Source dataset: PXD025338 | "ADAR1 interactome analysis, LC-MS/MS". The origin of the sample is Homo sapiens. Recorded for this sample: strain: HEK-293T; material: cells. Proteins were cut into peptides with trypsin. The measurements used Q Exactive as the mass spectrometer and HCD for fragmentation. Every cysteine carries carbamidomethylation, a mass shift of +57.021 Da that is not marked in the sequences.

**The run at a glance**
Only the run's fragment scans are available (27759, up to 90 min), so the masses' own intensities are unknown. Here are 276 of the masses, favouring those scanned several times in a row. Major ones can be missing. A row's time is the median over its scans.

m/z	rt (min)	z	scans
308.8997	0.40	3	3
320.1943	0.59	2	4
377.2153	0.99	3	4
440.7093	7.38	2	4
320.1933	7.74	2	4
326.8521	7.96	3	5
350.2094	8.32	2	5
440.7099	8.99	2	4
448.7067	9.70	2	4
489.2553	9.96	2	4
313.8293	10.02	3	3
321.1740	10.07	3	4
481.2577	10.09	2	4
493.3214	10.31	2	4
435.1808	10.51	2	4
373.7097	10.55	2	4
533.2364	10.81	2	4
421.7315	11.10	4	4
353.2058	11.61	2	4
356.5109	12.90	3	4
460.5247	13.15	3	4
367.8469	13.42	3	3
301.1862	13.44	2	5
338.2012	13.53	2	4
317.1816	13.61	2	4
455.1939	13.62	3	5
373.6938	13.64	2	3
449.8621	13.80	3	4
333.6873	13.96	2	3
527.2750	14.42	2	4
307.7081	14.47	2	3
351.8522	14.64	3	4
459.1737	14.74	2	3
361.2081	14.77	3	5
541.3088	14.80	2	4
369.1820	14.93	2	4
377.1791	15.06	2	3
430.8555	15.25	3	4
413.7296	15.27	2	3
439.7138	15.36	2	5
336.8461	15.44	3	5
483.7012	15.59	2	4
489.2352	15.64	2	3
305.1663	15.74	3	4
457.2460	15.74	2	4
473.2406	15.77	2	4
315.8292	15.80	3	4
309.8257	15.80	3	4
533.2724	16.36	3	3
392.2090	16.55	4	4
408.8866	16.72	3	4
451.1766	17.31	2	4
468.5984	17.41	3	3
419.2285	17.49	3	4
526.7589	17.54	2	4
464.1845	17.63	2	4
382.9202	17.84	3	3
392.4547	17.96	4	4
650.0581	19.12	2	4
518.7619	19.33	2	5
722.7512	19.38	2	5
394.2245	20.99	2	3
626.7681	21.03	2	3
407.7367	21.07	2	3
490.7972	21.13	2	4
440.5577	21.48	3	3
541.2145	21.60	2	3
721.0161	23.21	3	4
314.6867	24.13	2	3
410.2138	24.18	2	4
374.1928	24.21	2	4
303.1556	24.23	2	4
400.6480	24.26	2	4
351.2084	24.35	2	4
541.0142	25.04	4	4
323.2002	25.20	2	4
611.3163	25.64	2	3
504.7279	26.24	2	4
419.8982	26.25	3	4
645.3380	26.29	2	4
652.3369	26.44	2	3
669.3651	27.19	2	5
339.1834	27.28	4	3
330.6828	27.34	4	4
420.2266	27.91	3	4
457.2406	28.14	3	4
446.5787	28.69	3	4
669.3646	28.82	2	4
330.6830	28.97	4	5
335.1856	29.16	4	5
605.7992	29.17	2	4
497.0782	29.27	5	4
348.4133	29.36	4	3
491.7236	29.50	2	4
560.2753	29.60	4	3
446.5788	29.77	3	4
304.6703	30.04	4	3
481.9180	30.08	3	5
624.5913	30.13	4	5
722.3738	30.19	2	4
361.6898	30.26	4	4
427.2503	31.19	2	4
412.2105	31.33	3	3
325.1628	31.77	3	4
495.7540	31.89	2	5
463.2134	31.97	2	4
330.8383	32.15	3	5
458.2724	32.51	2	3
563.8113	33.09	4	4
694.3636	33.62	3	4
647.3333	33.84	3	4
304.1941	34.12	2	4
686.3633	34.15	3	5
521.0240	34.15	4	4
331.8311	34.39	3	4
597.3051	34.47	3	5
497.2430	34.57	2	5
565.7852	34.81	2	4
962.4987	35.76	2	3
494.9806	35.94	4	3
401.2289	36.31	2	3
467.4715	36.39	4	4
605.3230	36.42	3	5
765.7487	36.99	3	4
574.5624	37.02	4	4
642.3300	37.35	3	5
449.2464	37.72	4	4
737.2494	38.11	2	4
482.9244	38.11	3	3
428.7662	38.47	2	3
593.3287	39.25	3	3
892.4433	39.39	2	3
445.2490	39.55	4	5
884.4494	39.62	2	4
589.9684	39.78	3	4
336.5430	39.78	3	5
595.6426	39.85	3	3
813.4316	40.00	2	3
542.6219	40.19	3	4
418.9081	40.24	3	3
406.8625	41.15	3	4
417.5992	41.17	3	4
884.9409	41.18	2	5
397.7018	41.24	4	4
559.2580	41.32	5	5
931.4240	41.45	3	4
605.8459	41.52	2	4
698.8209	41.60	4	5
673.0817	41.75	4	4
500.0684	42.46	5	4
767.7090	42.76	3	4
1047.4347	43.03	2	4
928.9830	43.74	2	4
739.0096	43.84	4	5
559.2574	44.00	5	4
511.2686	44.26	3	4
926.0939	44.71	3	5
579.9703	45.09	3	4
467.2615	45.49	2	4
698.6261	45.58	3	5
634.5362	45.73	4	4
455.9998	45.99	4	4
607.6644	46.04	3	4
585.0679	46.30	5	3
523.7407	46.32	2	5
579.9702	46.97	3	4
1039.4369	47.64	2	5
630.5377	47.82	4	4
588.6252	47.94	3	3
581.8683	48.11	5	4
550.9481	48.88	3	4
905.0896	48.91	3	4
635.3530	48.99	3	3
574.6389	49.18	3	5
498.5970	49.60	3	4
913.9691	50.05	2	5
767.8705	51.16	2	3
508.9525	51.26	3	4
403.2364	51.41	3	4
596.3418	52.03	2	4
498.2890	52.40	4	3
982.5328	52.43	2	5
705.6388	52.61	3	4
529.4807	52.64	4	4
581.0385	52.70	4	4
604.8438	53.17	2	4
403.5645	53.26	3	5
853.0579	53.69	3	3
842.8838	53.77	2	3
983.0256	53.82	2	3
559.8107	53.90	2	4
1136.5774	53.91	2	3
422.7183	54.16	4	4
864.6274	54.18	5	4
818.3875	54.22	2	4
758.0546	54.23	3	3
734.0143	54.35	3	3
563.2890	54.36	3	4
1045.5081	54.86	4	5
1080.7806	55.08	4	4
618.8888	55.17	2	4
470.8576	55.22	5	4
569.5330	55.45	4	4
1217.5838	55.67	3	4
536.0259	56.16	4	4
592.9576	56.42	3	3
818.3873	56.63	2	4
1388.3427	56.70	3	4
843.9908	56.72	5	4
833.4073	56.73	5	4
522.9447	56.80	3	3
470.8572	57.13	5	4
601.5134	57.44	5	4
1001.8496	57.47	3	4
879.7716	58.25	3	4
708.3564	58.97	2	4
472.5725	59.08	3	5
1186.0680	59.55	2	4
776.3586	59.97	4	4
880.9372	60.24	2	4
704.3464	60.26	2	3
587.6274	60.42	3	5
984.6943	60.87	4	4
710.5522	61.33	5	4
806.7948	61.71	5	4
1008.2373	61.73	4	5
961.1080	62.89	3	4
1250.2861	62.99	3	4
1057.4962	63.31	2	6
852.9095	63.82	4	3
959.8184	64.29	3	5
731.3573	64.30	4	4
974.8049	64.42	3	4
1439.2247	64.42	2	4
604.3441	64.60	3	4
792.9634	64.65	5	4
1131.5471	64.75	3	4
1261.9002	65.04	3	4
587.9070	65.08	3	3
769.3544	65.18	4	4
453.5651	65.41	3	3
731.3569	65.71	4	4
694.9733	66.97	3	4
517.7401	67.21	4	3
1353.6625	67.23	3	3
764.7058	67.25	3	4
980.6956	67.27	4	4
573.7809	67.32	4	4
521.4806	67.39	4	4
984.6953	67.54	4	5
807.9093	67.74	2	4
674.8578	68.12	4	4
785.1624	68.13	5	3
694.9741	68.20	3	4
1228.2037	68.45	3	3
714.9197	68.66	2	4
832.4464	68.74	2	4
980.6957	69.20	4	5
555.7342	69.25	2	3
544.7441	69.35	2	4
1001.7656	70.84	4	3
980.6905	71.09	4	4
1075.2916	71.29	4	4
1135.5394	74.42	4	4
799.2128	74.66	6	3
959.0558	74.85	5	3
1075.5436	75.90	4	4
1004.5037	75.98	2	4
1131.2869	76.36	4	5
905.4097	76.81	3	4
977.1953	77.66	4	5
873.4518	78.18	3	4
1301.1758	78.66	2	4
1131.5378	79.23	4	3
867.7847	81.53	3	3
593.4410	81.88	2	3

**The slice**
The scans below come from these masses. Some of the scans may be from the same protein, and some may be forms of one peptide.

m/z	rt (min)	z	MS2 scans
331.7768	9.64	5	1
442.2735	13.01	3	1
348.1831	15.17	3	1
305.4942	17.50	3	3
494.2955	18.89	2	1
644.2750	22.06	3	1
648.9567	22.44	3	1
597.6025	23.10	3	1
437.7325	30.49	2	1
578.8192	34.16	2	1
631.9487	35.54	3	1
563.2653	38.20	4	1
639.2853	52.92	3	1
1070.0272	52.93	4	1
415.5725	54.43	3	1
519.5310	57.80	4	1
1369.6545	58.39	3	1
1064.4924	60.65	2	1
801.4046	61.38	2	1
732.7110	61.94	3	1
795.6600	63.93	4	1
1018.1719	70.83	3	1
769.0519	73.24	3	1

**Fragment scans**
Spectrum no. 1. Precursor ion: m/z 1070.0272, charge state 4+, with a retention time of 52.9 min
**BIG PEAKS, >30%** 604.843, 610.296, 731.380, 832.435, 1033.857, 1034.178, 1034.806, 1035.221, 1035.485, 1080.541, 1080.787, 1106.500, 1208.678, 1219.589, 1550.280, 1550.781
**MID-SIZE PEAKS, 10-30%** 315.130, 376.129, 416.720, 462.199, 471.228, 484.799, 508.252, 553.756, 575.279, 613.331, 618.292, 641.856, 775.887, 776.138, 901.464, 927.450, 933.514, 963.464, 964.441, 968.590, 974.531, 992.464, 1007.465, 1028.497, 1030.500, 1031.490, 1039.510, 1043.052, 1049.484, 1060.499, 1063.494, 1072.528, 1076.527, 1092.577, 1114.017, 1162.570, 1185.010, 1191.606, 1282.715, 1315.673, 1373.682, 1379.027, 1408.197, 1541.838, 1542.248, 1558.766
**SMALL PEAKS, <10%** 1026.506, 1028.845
Fragment ions: none made
Peptide call: none found

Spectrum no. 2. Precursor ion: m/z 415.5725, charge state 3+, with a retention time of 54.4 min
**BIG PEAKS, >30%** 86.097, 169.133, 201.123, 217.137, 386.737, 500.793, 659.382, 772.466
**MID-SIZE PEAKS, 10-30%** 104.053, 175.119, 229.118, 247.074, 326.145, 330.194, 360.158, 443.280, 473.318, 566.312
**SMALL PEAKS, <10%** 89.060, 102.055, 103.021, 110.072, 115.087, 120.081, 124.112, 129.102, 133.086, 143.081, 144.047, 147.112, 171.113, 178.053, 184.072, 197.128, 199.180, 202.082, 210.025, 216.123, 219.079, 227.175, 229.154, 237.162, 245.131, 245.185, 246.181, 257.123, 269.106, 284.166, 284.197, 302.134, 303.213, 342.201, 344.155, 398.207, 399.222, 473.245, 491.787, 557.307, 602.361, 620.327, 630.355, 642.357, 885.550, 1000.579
Fragment ions:
imm(L/I) 86.097
imm(E) 102.055
imm(M) 104.053
internal LG 171.113
y1 175.119
internal LL-CO 199.180
internal DL-CO 201.123
a2 217.137
internal MD-CO 219.079
internal LL 227.175
internal DL 229.118
y4^2 237.162
b2 245.131
internal MD 247.074
internal LLG 284.197
y2 303.213
y6^2 330.194
internal DLL 342.201
b3 360.158
y7^2 386.737
internal DLLG 399.222
y8^2 443.280
b4 473.245
y4 473.318
y9-H2O^2 491.787
y9^2 500.793
y10-H2O^2 557.307
y10^2 566.312
y5 602.361
y6-NH3 642.357
y6 659.382
y7 772.466
y8 885.550
y9 1000.579
Peptide call: LMDLLGEGLKR
Probability correct: 0.99
Protein: Arginine--tRNA ligase, cytoplasmic (RARS1, P54136)

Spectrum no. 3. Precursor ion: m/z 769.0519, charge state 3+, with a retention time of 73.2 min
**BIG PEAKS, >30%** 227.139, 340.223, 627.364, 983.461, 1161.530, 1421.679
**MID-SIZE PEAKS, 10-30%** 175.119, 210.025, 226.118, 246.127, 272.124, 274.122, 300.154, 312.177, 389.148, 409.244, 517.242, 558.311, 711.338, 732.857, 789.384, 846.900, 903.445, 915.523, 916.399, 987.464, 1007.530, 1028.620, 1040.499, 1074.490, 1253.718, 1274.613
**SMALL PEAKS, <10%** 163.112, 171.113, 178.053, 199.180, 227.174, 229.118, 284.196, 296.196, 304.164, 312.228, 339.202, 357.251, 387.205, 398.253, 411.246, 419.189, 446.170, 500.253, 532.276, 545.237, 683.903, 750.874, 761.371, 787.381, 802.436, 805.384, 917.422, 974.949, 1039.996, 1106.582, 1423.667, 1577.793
Fragment ions:
y1 175.119
internal LL-CO 199.180
b2 227.139
internal LL 227.174
internal LD 229.118
internal LC-CO 246.127
internal DGV 272.124
internal LC 274.122
internal GVF 304.164
y2 312.177
a3 312.228
b3 340.223
internal LLC 387.205
internal CLD 389.148
y3 411.246
internal DGVF 419.189
internal CLDG 446.170
b4 500.253
y4 558.311
y12^2 711.338
y6 787.381
y14^2 789.384
y15^2 846.900
y16^2 903.445
y17-NH3^2 974.949
y17^2 983.461
y8 987.464
y18^2 1039.996
y9 1074.490
y10 1161.530
y11 1274.613
y12 1421.679
Peptide call: [Acetyl]-ALLCLDGVFLSSAENDFVHR
Probability correct: 0.90
Protein: R3H and coiled-coil domain-containing protein 1 (R3HCC1, Q9Y3T6)

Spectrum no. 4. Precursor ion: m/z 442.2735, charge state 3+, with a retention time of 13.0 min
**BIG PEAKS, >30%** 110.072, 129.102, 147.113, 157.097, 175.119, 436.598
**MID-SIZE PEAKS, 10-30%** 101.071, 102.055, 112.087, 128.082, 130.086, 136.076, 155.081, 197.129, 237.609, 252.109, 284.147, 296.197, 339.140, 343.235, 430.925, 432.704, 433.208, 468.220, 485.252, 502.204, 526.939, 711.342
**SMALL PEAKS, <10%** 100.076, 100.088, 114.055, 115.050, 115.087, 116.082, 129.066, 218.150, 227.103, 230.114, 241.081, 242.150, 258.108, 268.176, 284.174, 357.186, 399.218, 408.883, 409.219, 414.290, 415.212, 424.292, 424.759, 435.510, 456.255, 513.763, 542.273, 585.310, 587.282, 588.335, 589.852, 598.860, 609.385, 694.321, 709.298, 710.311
Fragment ions:
imm(Q) 101.071
imm(E) 102.055
imm(R-NH3) 112.087
y1-H2O 129.102
y1-NH3 130.086
y1 147.113
y2 218.150
b2-NH3 268.176
b7-NH3^2 424.759
parent-NH3^3 436.598
y5 588.335
b10^2 589.852
y10^2 598.860
b5 609.385
Peptide call: KRPLNKQELAK
Probability correct: 0.99
Protein: Kinesin-like protein KIF2C (KIF2C, Q99661)

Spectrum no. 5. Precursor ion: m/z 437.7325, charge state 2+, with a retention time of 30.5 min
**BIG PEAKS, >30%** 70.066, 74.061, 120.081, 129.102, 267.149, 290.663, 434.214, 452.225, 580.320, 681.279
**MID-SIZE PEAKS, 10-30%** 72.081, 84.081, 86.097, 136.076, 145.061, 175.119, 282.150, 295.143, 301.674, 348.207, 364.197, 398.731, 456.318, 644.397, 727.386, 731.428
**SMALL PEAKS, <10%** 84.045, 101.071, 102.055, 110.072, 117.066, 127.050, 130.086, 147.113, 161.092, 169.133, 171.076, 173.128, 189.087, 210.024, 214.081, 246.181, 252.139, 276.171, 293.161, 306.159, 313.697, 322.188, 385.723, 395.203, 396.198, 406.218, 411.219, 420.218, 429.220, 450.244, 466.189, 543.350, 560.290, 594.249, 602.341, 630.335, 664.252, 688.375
Fragment ions:
imm(K-NH3) 84.081
imm(F) 120.081
imm(Y) 136.076
y1 175.119
a2 267.149
internal FK 276.171
y5-NH3^2 282.150
y5^2 290.663
b2 295.143
y6^2 364.197
y3 395.203
parent-NH3^2 429.220
y4-H2O 434.214
y4 452.225
y5 580.320
y6 727.386
Peptide call: FFKGYGR
Probability correct: 0.99
Protein: Serine/arginine-rich splicing factor 5 (SRSF5, Q13243)

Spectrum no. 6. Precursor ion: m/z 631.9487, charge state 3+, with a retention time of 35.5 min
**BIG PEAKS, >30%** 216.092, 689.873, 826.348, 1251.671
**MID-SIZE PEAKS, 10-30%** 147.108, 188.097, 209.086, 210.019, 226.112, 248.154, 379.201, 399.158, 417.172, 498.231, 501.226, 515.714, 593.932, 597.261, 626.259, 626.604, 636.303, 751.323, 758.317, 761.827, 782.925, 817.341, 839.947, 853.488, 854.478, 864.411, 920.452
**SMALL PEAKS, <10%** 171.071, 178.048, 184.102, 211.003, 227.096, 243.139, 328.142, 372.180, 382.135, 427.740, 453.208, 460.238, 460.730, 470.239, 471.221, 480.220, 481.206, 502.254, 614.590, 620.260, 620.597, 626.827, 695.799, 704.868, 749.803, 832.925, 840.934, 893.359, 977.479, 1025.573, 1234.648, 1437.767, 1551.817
Fragment ions:
y3 379.201
internal DHLD 481.206
internal KEDQ 501.226
b8^2 515.714
y15^3 593.932
b5-H2O 597.261
y6 636.303
y12-NH3^2 695.799
b13-NH3^2 749.803
y7 751.323
b13^2 758.317
y13^2 761.827
y14-H2O^2 817.341
y14^2 826.348
y8 864.411
b7 893.359
Peptide call: NKEDQYDHLDAADMTK
Probability correct: 0.90
Protein: Heat shock 70 kDa protein 4 (HSPA4, P34932)

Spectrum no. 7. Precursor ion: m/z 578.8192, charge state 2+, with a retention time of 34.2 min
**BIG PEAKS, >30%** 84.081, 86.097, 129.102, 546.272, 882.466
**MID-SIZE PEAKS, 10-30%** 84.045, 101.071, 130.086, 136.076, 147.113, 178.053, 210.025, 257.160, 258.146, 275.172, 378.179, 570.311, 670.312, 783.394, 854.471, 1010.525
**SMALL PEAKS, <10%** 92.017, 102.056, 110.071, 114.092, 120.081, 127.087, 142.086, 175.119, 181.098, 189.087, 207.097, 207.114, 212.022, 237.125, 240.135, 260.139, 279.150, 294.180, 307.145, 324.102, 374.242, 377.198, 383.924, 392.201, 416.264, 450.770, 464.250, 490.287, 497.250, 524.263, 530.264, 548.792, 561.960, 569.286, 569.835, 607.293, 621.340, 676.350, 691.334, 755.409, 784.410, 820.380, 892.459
Fragment ions:
imm(E-H2O) 84.045
imm(K-NH3) 84.081
imm(L/I) 86.097
imm(Q) 101.071
imm(E) 102.056
a1 114.092
y1-H2O 129.102
y1-NH3 130.086
b1 142.086
y1 147.113
y2-H2O 257.160
y2-NH3 258.146
y2 275.172
y3 374.242
b6^2 392.201
y7^2 450.770
b8-NH3^2 497.250
parent-NH3^2 570.311
b5 670.312
a6 755.409
b6 783.394
a7 854.471
b7 882.466
b8 1010.525
Peptide call: [Acetyl]-VDREQLVQK
Probability correct: 0.85
Protein: 14-3-3 protein gamma (YWHAG, P61981)

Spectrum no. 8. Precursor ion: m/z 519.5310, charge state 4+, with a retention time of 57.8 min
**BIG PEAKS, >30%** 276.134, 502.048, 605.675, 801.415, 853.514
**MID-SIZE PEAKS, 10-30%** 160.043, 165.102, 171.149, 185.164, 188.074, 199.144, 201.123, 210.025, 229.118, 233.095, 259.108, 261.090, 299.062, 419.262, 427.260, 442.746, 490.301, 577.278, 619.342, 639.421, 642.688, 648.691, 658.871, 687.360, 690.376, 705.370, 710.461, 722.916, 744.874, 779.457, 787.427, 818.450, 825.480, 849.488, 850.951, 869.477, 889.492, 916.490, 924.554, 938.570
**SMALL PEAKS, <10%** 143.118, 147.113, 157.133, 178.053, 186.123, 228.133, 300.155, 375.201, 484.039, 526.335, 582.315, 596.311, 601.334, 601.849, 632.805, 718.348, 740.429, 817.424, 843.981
Fragment ions:
a2 233.095
b2 261.090
y4 577.278
y10^2 601.849
y16^3 605.675
y17^3 648.691
y5-H2O 687.360
y5 705.370
y12^2 722.916
y13^2 779.457
y6 818.450
y14^2 843.981
y7 889.492
Peptide call: MEGAEINKSLLALKECIR
Probability correct: 0.99
Protein: Kinesin-like protein KIF2C (KIF2C, Q99661)

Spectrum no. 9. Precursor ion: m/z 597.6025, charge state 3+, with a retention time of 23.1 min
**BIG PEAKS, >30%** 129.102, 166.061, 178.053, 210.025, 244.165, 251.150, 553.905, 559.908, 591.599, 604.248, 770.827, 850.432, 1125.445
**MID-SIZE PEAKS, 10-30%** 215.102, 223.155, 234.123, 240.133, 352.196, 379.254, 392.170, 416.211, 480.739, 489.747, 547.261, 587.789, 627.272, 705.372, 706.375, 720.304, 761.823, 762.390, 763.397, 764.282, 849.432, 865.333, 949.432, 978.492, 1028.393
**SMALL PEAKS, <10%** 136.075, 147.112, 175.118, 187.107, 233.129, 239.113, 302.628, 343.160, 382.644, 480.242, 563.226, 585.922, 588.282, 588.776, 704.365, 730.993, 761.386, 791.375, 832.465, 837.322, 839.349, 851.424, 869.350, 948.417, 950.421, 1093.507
Fragment ions:
imm(Y) 136.075
y1 175.118
a2 223.155
internal HT 239.113
b2 251.150
y5^2 302.628
b3 352.196
y6^2 382.644
y3 392.170
internal TGEK 416.211
y14^3 559.908
y9^2 563.226
parent-H2O^3 591.599
y5 604.248
y10^2 627.272
y12^2 720.304
y13-H2O^2 761.823
y6 764.282
y13^2 770.827
y14^2 839.349
y7 865.333
y8 1028.393
y9 1125.445
Peptide call: IHTGEKPYTCPDCGR
Probability correct: 0.99
Protein: Zinc finger protein 787 (ZNF787, Q6DD87)

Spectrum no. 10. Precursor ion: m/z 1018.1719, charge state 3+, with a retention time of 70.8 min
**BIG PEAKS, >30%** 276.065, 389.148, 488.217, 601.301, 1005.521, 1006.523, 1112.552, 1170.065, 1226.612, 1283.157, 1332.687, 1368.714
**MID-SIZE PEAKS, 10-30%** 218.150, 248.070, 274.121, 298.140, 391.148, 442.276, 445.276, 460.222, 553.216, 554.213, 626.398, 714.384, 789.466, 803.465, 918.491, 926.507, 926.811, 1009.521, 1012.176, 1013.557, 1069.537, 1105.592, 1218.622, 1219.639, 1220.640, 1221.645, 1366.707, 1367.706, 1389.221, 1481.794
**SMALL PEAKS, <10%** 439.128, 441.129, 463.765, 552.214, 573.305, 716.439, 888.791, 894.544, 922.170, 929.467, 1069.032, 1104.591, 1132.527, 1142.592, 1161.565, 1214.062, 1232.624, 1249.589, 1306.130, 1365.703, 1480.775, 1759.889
Fragment ions:
a2 248.070
internal CI 274.121
b2 276.065
b3 389.148
y4 442.276
a4 460.222
y8^2 463.765
b4 488.217
a5 573.305
b5 601.301
y6 626.398
b6 714.384
y7 789.466
y22^3 888.791
y8 926.507
y16-H2O^2 1009.521
parent-H2O^3 1012.176
y9 1013.557
y17^2 1069.032
y17^2 isotope 1069.537
y18^2 1112.552
b18^2 1132.527
y10 1142.592
y19-NH3^2 1161.565
y19^2 1170.065
b19^2 1214.062
y20^2 1226.612
b20^2 1249.589
y21^2 1283.157
b21^2 1306.130
y22^2 1332.687
y23^2 1389.221
Peptide call: N[Deamidated]CIVLIDSTPYRQWYESHYALPLGR
Probability correct: 0.99
Protein: Small ribosomal subunit protein eS8 (RPS8, P62241)

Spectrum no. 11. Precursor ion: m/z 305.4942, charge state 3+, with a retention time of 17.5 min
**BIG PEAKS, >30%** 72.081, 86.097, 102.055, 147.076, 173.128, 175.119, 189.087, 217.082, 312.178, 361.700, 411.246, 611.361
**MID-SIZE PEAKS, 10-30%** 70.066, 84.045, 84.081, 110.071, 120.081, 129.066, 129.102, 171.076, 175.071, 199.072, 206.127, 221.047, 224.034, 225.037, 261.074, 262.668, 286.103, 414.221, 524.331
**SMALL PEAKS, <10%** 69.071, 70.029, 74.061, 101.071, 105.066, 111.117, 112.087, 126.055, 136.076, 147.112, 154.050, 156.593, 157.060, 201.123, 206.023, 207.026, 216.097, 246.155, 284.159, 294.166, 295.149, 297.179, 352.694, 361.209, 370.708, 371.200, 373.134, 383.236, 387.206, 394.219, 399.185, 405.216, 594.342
Fragment ions:
imm(L/I) 86.097
imm(H) 110.071
imm(R-NH3) 112.087
a2 147.076
y2^2 156.593
b2-H2O 157.060
b2 175.071
y1 175.119
y2-H2O 294.166
y2-NH3 295.149
y2 312.178
y6-H2O^2 361.700
y6^2 370.708
y7-H2O^2 405.216
y7^2 414.221
Peptide call: SSSILDHR
Probability correct: 0.85
Protein: Dual specificity protein phosphatase 12 (DUSP12, Q9UNI6)

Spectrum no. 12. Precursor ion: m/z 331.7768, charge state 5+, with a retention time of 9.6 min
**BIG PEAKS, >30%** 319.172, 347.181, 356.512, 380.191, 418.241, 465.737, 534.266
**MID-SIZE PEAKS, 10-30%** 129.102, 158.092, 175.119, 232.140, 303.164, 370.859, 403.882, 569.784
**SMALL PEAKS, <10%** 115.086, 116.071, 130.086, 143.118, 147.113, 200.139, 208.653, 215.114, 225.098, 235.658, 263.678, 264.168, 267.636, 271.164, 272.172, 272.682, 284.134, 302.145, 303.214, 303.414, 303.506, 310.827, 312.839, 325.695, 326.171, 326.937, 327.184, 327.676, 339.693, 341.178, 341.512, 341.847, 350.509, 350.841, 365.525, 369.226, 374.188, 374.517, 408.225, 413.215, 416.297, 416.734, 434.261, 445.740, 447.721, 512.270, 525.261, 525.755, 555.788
Fragment ions:
y1-NH3 158.092
y1 175.119
y2-NH3 215.114
y2 232.140
b4^2 271.164
y3-NH3 302.145
b7^3 310.827
y3 319.172
b5^2 339.693
b8^3 356.512
b9^3 380.191
b6^2 408.225
b10^3 413.215
y4 418.241
b7^2 465.737
b8-H2O^2 525.261
b8-NH3^2 525.755
b8^2 534.266
b9^2 569.784
Peptide call: RRVEHHDHAVVSGR
Probability correct: 0.90
Protein: Apoptosis-inducing factor 1, mitochondrial (AIFM1, O95831)

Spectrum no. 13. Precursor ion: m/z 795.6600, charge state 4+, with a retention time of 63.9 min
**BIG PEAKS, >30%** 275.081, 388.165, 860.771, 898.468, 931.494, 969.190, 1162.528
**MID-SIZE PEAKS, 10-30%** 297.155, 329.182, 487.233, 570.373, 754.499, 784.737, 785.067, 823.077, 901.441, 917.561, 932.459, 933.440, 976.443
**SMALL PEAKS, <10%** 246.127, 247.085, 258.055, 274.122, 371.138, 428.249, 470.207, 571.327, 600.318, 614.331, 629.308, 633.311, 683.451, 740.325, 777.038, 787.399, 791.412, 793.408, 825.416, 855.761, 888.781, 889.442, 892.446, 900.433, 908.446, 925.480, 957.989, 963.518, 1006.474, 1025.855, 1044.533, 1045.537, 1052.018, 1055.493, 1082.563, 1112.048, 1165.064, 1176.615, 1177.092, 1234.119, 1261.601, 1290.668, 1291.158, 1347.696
Fragment ions:
internal CI-CO 246.127
a2 247.085
b2-NH3 258.055
internal CI 274.122
b2 275.081
b3-NH3 371.138
b3 388.165
b4-NH3 470.207
b4 487.233
y5 570.373
y10^2 571.327
b5 600.318
y6 683.451
y7 754.499
y19^3 784.737
y19^3 isotope 785.067
parent-NH3^4 791.412
y20^3 823.077
y21^3 860.771
y22^3 898.468
y8 917.561
y23^3 931.494
y24^3 969.190
y17^2 1082.563
y19^2 1176.615
y20^2 1234.119
y21^2 1290.668
Peptide call: NCIVLIDSTPYRQWYESHYALPLGRK
Probability correct: 0.90
Protein: Small ribosomal subunit protein eS8 (RPS8, P62241)

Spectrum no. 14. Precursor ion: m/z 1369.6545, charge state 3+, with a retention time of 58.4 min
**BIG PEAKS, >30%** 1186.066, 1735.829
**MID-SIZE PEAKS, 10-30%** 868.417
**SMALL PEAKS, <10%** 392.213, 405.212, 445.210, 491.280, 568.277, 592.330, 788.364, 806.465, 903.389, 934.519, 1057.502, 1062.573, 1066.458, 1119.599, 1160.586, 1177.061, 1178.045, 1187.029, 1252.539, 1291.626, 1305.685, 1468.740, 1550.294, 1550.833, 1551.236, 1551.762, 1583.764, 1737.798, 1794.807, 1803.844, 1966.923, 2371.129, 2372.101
Fragment ions:
b20-H2O^2 1177.061
b20^2 1186.066
y32^2 1735.829
b14-H2O 1737.798
b20 2371.129
Peptide call: INQDYIRTFCSQQTETSGQIQGVAVTSSADVEVTNEK as its M+3 isotope
Probability correct: 0.20
Alternative assignments: VM[Oxidation]LVGESGVGKSTLAGTFGGLQGDSAHEPENPEDTYERR (confidence 0.10); IN[Deamidated]QDYIRTFCSQQTETSGQIQGVAVTSSADVEVTNEK as its M+2 isotope (confidence 0.05); INQDYIRTFCSQQTETSGQIQGVAVTSSADVEVTN[Deamidated]EK as its M+2 isotope (confidence 0.05)
Protein: S1 RNA-binding domain-containing protein 1 (SRBD1, Q8N5C6), if the peptide is right

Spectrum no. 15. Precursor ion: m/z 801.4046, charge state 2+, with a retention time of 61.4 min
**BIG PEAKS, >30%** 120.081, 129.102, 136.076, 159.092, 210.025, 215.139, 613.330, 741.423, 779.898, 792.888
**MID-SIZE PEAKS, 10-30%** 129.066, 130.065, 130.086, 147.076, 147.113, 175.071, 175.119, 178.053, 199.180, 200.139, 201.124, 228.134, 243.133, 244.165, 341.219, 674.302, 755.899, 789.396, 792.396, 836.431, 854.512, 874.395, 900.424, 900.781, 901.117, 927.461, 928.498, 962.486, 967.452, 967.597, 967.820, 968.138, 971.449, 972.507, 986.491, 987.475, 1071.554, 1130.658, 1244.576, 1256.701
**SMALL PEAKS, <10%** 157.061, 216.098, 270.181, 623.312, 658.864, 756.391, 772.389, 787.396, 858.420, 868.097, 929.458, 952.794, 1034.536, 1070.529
Fragment ions:
a1 129.102
y1 175.119
b2 270.181
b3 341.219
y6 674.302
parent-H2O^2 792.396
parent-NH3^2 792.888
b8 928.498
y9-NH3 971.449
y11-NH3 1244.576
Peptide call: [Carbamyl]-LLACIASRPGQCGR
Probability correct: 0.25
Protein: Small ribosomal subunit protein eS8 (RPS8, P62241), if the peptide is right

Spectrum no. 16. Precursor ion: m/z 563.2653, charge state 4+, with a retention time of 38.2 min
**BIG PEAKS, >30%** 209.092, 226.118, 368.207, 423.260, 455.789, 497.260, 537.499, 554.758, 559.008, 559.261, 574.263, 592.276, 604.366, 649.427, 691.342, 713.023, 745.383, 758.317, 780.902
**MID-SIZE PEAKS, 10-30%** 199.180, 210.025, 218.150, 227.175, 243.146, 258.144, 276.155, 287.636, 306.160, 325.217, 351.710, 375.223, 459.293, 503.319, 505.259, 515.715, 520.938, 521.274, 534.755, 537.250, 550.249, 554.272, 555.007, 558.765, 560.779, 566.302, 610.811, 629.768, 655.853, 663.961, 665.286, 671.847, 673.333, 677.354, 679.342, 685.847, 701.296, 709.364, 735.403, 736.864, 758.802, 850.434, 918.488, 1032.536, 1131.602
Relative to scan 6, this peptide measures about 356.21 Da heavier. Shared peaks include that scan's b8^2 and b13^2. Moved by the same mass: that scan's y3 to 735.403 (y6 here).
Fragment ions:
b2-NH3 226.118
b2 243.146
y2-H2O 258.144
y2 276.155
y6^2 368.207
y3 375.223
y4 503.319
b8^2 515.715
y18^4 534.755
y10^2 554.272
parent-H2O^4 558.765
parent-NH3^4 559.008
parent-NH3^4 isotope 559.261
y5 604.366
y11^2 610.811
b10^2 629.768
b11^2 665.286
y12^2 679.342
y6 735.403
y13^2 736.864
b13^2 758.317
y7 850.434
Peptide call: NKEDQYDHLDAADMTKVEK
Probability correct: 0.99
Protein: Heat shock 70 kDa protein 4 (HSPA4, P34932)

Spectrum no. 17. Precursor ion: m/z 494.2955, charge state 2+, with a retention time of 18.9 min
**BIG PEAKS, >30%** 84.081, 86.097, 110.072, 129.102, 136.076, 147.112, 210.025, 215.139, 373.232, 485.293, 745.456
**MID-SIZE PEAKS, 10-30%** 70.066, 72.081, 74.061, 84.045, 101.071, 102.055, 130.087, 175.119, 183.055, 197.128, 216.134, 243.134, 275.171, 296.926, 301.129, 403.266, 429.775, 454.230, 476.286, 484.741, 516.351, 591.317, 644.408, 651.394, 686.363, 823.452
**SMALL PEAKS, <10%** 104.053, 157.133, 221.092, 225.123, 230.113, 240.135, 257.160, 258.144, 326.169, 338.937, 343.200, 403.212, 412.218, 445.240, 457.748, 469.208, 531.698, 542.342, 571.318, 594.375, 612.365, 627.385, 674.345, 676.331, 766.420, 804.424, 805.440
Fragment ions:
imm(T) 74.061
imm(E-H2O) 84.045
imm(K-NH3) 84.081
imm(L/I) 86.097
imm(Q) 101.071
a1 102.055
y1-H2O 129.102
y1-NH3 130.087
y1 147.112
a2 215.139
b2-H2O 225.123
internal TQ 230.113
b2 243.134
y2-H2O 257.160
y2-NH3 258.144
y2 275.171
b3-H2O 326.169
internal LTQ 343.200
y6^2 373.232
y3 403.266
y7^2 429.775
b4-H2O 454.230
parent-H2O^2 485.293
y4 516.351
y5-NH3 627.385
y5 644.408
y6 745.456
Peptide call: ELTQIKQK
Probability correct: 0.99
Protein: Heterogeneous nuclear ribonucleoproteins C1/C2 (HNRNPC, P07910) (or a close relative)

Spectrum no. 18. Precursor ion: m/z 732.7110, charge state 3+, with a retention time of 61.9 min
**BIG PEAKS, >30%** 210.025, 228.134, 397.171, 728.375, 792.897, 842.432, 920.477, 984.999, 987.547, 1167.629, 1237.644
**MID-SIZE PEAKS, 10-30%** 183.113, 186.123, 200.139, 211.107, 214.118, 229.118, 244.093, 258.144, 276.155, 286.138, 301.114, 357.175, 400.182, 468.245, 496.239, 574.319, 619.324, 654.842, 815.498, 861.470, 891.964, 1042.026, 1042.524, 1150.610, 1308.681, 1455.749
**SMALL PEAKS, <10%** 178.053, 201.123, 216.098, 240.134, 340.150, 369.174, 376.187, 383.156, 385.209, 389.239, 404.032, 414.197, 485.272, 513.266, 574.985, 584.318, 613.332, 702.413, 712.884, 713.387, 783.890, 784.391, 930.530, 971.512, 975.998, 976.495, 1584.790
Fragment ions:
a2 200.139
internal VE-CO 201.123
b2-NH3 211.107
internal NE-CO 216.098
b2 228.134
internal VE 229.118
internal NE 244.093
y2-H2O 258.144
y2 276.155
internal EGV 286.138
internal NEG 301.114
b3-NH3 340.150
b3 357.175
internal VEF 376.187
internal EGVV 385.209
y3 389.239
b4-NH3 397.171
internal NEGV 400.182
b4 414.197
y9-H2O^2 485.272
b5-NH3 496.239
b5 513.266
y5 574.319
y11^2 619.324
y12^2 654.842
y6 702.413
y13^2 728.375
y14-H2O^2 783.890
y14-NH3^2 784.391
y14^2 792.897
y7 815.498
y15^2 842.432
y16^2 891.964
y17^2 920.477
y8 930.530
y18-H2O^2 975.998
y18-H2O^2 isotope 976.495
y18^2 984.999
y9 987.547
y19^2 1042.026
y19^2 isotope 1042.524
y10 1150.610
y11 1237.644
y12 1308.681
y13 1455.749
y14 1584.790
Peptide call: LNEGVVEFASYGDLKNAIEK
Probability correct: 0.99
Protein: Serine/arginine-rich splicing factor 5 (SRSF5, Q13243)

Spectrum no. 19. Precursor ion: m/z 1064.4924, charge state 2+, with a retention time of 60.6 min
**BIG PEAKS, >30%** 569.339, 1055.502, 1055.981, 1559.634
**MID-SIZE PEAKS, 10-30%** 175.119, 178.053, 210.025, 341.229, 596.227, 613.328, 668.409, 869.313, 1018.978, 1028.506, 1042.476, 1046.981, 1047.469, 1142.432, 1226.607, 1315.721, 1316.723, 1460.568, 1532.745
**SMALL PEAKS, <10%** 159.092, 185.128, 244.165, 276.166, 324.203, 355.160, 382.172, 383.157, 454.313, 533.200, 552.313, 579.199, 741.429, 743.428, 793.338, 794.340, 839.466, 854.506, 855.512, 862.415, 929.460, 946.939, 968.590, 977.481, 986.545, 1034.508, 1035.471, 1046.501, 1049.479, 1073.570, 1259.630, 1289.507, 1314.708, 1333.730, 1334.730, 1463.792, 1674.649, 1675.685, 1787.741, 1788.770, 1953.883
Fragment ions:
imm(W) 159.092
y1 175.119
b2 185.128
y2 276.166
b3-NH3 324.203
b3 341.229
b4 454.313
b5-NH3 552.313
b5 569.339
y4-NH3 579.199
y4 596.227
b6 668.409
b8 839.466
b9 986.545
parent-NH3^2 1055.981
b10 1073.570
y9 1142.432
y10 1289.507
y12 1460.568
b14 1532.745
y13 1559.634
y14 1674.649
y15 1787.741
Peptide call: ALRLDVGNFSWGSECCTR
Probability correct: 0.99
Protein: Small ribosomal subunit protein eS8 (RPS8, P62241)

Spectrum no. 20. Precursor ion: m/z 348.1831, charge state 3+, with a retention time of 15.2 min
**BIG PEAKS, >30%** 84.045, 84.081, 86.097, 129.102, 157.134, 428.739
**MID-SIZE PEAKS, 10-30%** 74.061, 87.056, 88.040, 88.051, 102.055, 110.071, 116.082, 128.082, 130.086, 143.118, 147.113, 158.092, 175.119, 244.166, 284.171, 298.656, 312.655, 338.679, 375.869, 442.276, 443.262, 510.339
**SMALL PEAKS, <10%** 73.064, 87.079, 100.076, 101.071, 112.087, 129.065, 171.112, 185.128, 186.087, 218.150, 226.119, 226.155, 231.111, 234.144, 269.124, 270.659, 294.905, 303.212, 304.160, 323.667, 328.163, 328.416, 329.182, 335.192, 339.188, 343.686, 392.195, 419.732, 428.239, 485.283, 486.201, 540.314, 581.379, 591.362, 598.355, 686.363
Fragment ions:
y1^2 74.061
imm(Q-NH3) 84.045
imm(K-NH3) 84.081
imm(D) 88.040
imm(Q) 101.071
y1-H2O 129.102
y1-NH3 130.086
y1 147.113
y2 218.150
y5^2 270.659
y3-NH3 329.182
y4 443.262
b4-NH3 486.201
y5 540.314
Peptide call: KMDQPPQAK
Probability correct: 0.90
Protein: Heat shock 70 kDa protein 4 (HSPA4, P34932)

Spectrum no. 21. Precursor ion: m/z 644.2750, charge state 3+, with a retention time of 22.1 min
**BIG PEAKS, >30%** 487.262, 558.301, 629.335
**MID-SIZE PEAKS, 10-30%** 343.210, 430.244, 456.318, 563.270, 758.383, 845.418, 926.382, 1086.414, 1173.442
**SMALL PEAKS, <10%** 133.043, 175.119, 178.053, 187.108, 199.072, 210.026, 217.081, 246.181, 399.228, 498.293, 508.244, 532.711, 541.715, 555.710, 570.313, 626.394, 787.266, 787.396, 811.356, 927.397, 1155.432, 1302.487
Fragment ions:
imm(C(cam)) 133.043
y1 175.119
internal ES-H2O 199.072
internal ES 217.081
y3 343.210
y4 430.244
y5 487.262
b4 508.244
y6 558.301
y7 629.335
y8 758.383
b7 811.356
y9 845.418
b8 926.382
b9 1086.414
b10-H2O 1155.432
b10 1173.442
b11 1302.487
Peptide call: KSYESSEDCSEAAGSPAR
Probability correct: 0.99
Protein: RNA demethylase ALKBH5 (ALKBH5, Q6P6C2)

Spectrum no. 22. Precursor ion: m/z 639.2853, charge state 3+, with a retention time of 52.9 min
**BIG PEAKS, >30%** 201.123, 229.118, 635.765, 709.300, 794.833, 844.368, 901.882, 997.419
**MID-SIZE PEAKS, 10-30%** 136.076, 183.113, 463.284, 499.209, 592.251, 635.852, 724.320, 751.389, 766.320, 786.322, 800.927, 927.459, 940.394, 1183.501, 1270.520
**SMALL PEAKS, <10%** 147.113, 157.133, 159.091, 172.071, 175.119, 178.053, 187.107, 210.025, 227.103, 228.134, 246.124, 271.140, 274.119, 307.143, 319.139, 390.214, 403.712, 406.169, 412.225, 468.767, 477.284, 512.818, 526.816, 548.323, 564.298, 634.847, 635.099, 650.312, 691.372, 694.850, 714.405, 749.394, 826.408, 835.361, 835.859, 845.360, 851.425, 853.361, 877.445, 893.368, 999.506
Fragment ions:
y1 147.113
imm(W) 159.091
internal GN 172.071
a2 201.123
b2 229.118
internal SW-CO 246.124
internal VGN 271.140
internal SW 274.119
internal GNF 319.139
internal GNFS 406.169
y8^2 499.209
y4 564.298
y9^2 592.251
y10^2 635.765
y11^2 709.300
y5 724.320
y12^2 766.320
y13-NH3^2 786.322
y13^2 794.833
y6-H2O 835.361
y14-NH3^2 835.859
y14^2 844.368
y6 853.361
y15-NH3^2 893.368
y15^2 901.882
y7 940.394
y8 997.419
y9 1183.501
y10 1270.520
Peptide call: LDVGNFSWGSECCTRK
Probability correct: 0.99
Protein: Small ribosomal subunit protein eS8 (RPS8, P62241)

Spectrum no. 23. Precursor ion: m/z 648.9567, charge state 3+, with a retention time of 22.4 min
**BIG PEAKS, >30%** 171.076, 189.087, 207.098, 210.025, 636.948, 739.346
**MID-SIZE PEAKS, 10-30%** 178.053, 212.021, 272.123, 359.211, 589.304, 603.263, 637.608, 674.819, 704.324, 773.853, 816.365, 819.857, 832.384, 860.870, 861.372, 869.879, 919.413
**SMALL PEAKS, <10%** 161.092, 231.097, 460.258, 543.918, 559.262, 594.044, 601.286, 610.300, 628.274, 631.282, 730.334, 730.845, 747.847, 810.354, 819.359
Fragment ions:
y2-H2O 189.087
y2 207.098
internal TE 231.097
b3 359.211
b4 460.258
b5 589.304
b11-H2O^2 601.286
b11^2 610.300
b12^2 674.819
b6 704.324
b13-H2O^2 730.334
b13-NH3^2 730.845
b13^2 739.346
b14-H2O^2 810.354
b14^2 819.359
b7 832.384
b15-H2O^2 860.870
b15-NH3^2 861.372
b15^2 869.879
b8 919.413
Peptide call: KMVTEDQSKATEECTST
Probability correct: 0.99
Protein: Large ribosomal subunit protein mL39 (MRPL39, Q9NYK5)

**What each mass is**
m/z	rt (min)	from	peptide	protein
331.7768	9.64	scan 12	RRVEHHDHAVVSGR	AIFM1
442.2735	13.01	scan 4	KRPLNKQELAK	KIF2C
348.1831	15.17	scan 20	KMDQPPQAK	HSPA4
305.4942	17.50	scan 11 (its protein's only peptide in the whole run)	SSSILDHR	DUSP12 (rests on one peptide)
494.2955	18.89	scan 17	ELTQIKQK	HNRNPC (or a close relative)
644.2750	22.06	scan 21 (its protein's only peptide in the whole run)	KSYESSEDCSEAAGSPAR	ALKBH5 (rests on one peptide)
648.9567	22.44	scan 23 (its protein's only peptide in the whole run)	KMVTEDQSKATEECTST	MRPL39 (rests on one peptide)
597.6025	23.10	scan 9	IHTGEKPYTCPDCGR	ZNF787
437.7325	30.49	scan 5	FFKGYGR	SRSF5
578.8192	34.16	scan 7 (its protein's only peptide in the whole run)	[Acetyl]-VDREQLVQK	YWHAG (rests on one peptide)
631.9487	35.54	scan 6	NKEDQYDHLDAADMTK	HSPA4
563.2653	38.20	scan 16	NKEDQYDHLDAADMTKVEK	HSPA4
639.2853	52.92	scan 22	LDVGNFSWGSECCTRK	RPS8
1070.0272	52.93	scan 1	no label	-
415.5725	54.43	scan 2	LMDLLGEGLKR	RARS1
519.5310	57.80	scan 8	MEGAEINKSLLALKECIR	KIF2C
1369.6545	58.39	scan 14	INQDYIRTFCSQQTETSGQIQGVAVTSSADVEVTNEK as its M+3 isotope (only a guess)	SRBD1, if the peptide is right
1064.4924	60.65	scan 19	ALRLDVGNFSWGSECCTR	RPS8
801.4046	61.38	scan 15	[Carbamyl]-LLACIASRPGQCGR (only a guess)	RPS8, if the peptide is right
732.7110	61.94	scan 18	LNEGVVEFASYGDLKNAIEK	SRSF5
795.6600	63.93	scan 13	NCIVLIDSTPYRQWYESHYALPLGRK	RPS8
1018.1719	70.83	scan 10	N[Deamidated]CIVLIDSTPYRQWYESHYALPLGR	RPS8
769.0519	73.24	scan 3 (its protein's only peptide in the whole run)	[Acetyl]-ALLCLDGVFLSSAENDFVHR	R3HCC1 (rests on one peptide)

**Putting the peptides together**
- Scans 4 and 8: 2 peptides of Kinesin-like protein KIF2C (KIF2C, Q99661). These scans cover residues 265-275 and 511-528 of its 725 residues.
- Scans 5 and 18: 2 peptides of Serine/arginine-rich splicing factor 5 (SRSF5, Q13243). These scans cover residues 23-29 and 144-163 of its 272 residues.
- Scans 6, 16 and 20: 3 peptides of Heat shock 70 kDa protein 4 (HSPA4, P34932). These scans cover residues 560-568 and 718-736 of its 840 residues.
- Scans 10, 13, 19 and 22: 4 peptides of Small ribosomal subunit protein eS8 (RPS8, P62241). These scans cover residues 57-75 and 99-124 of its 208 residues. Scan 15 may belong here too.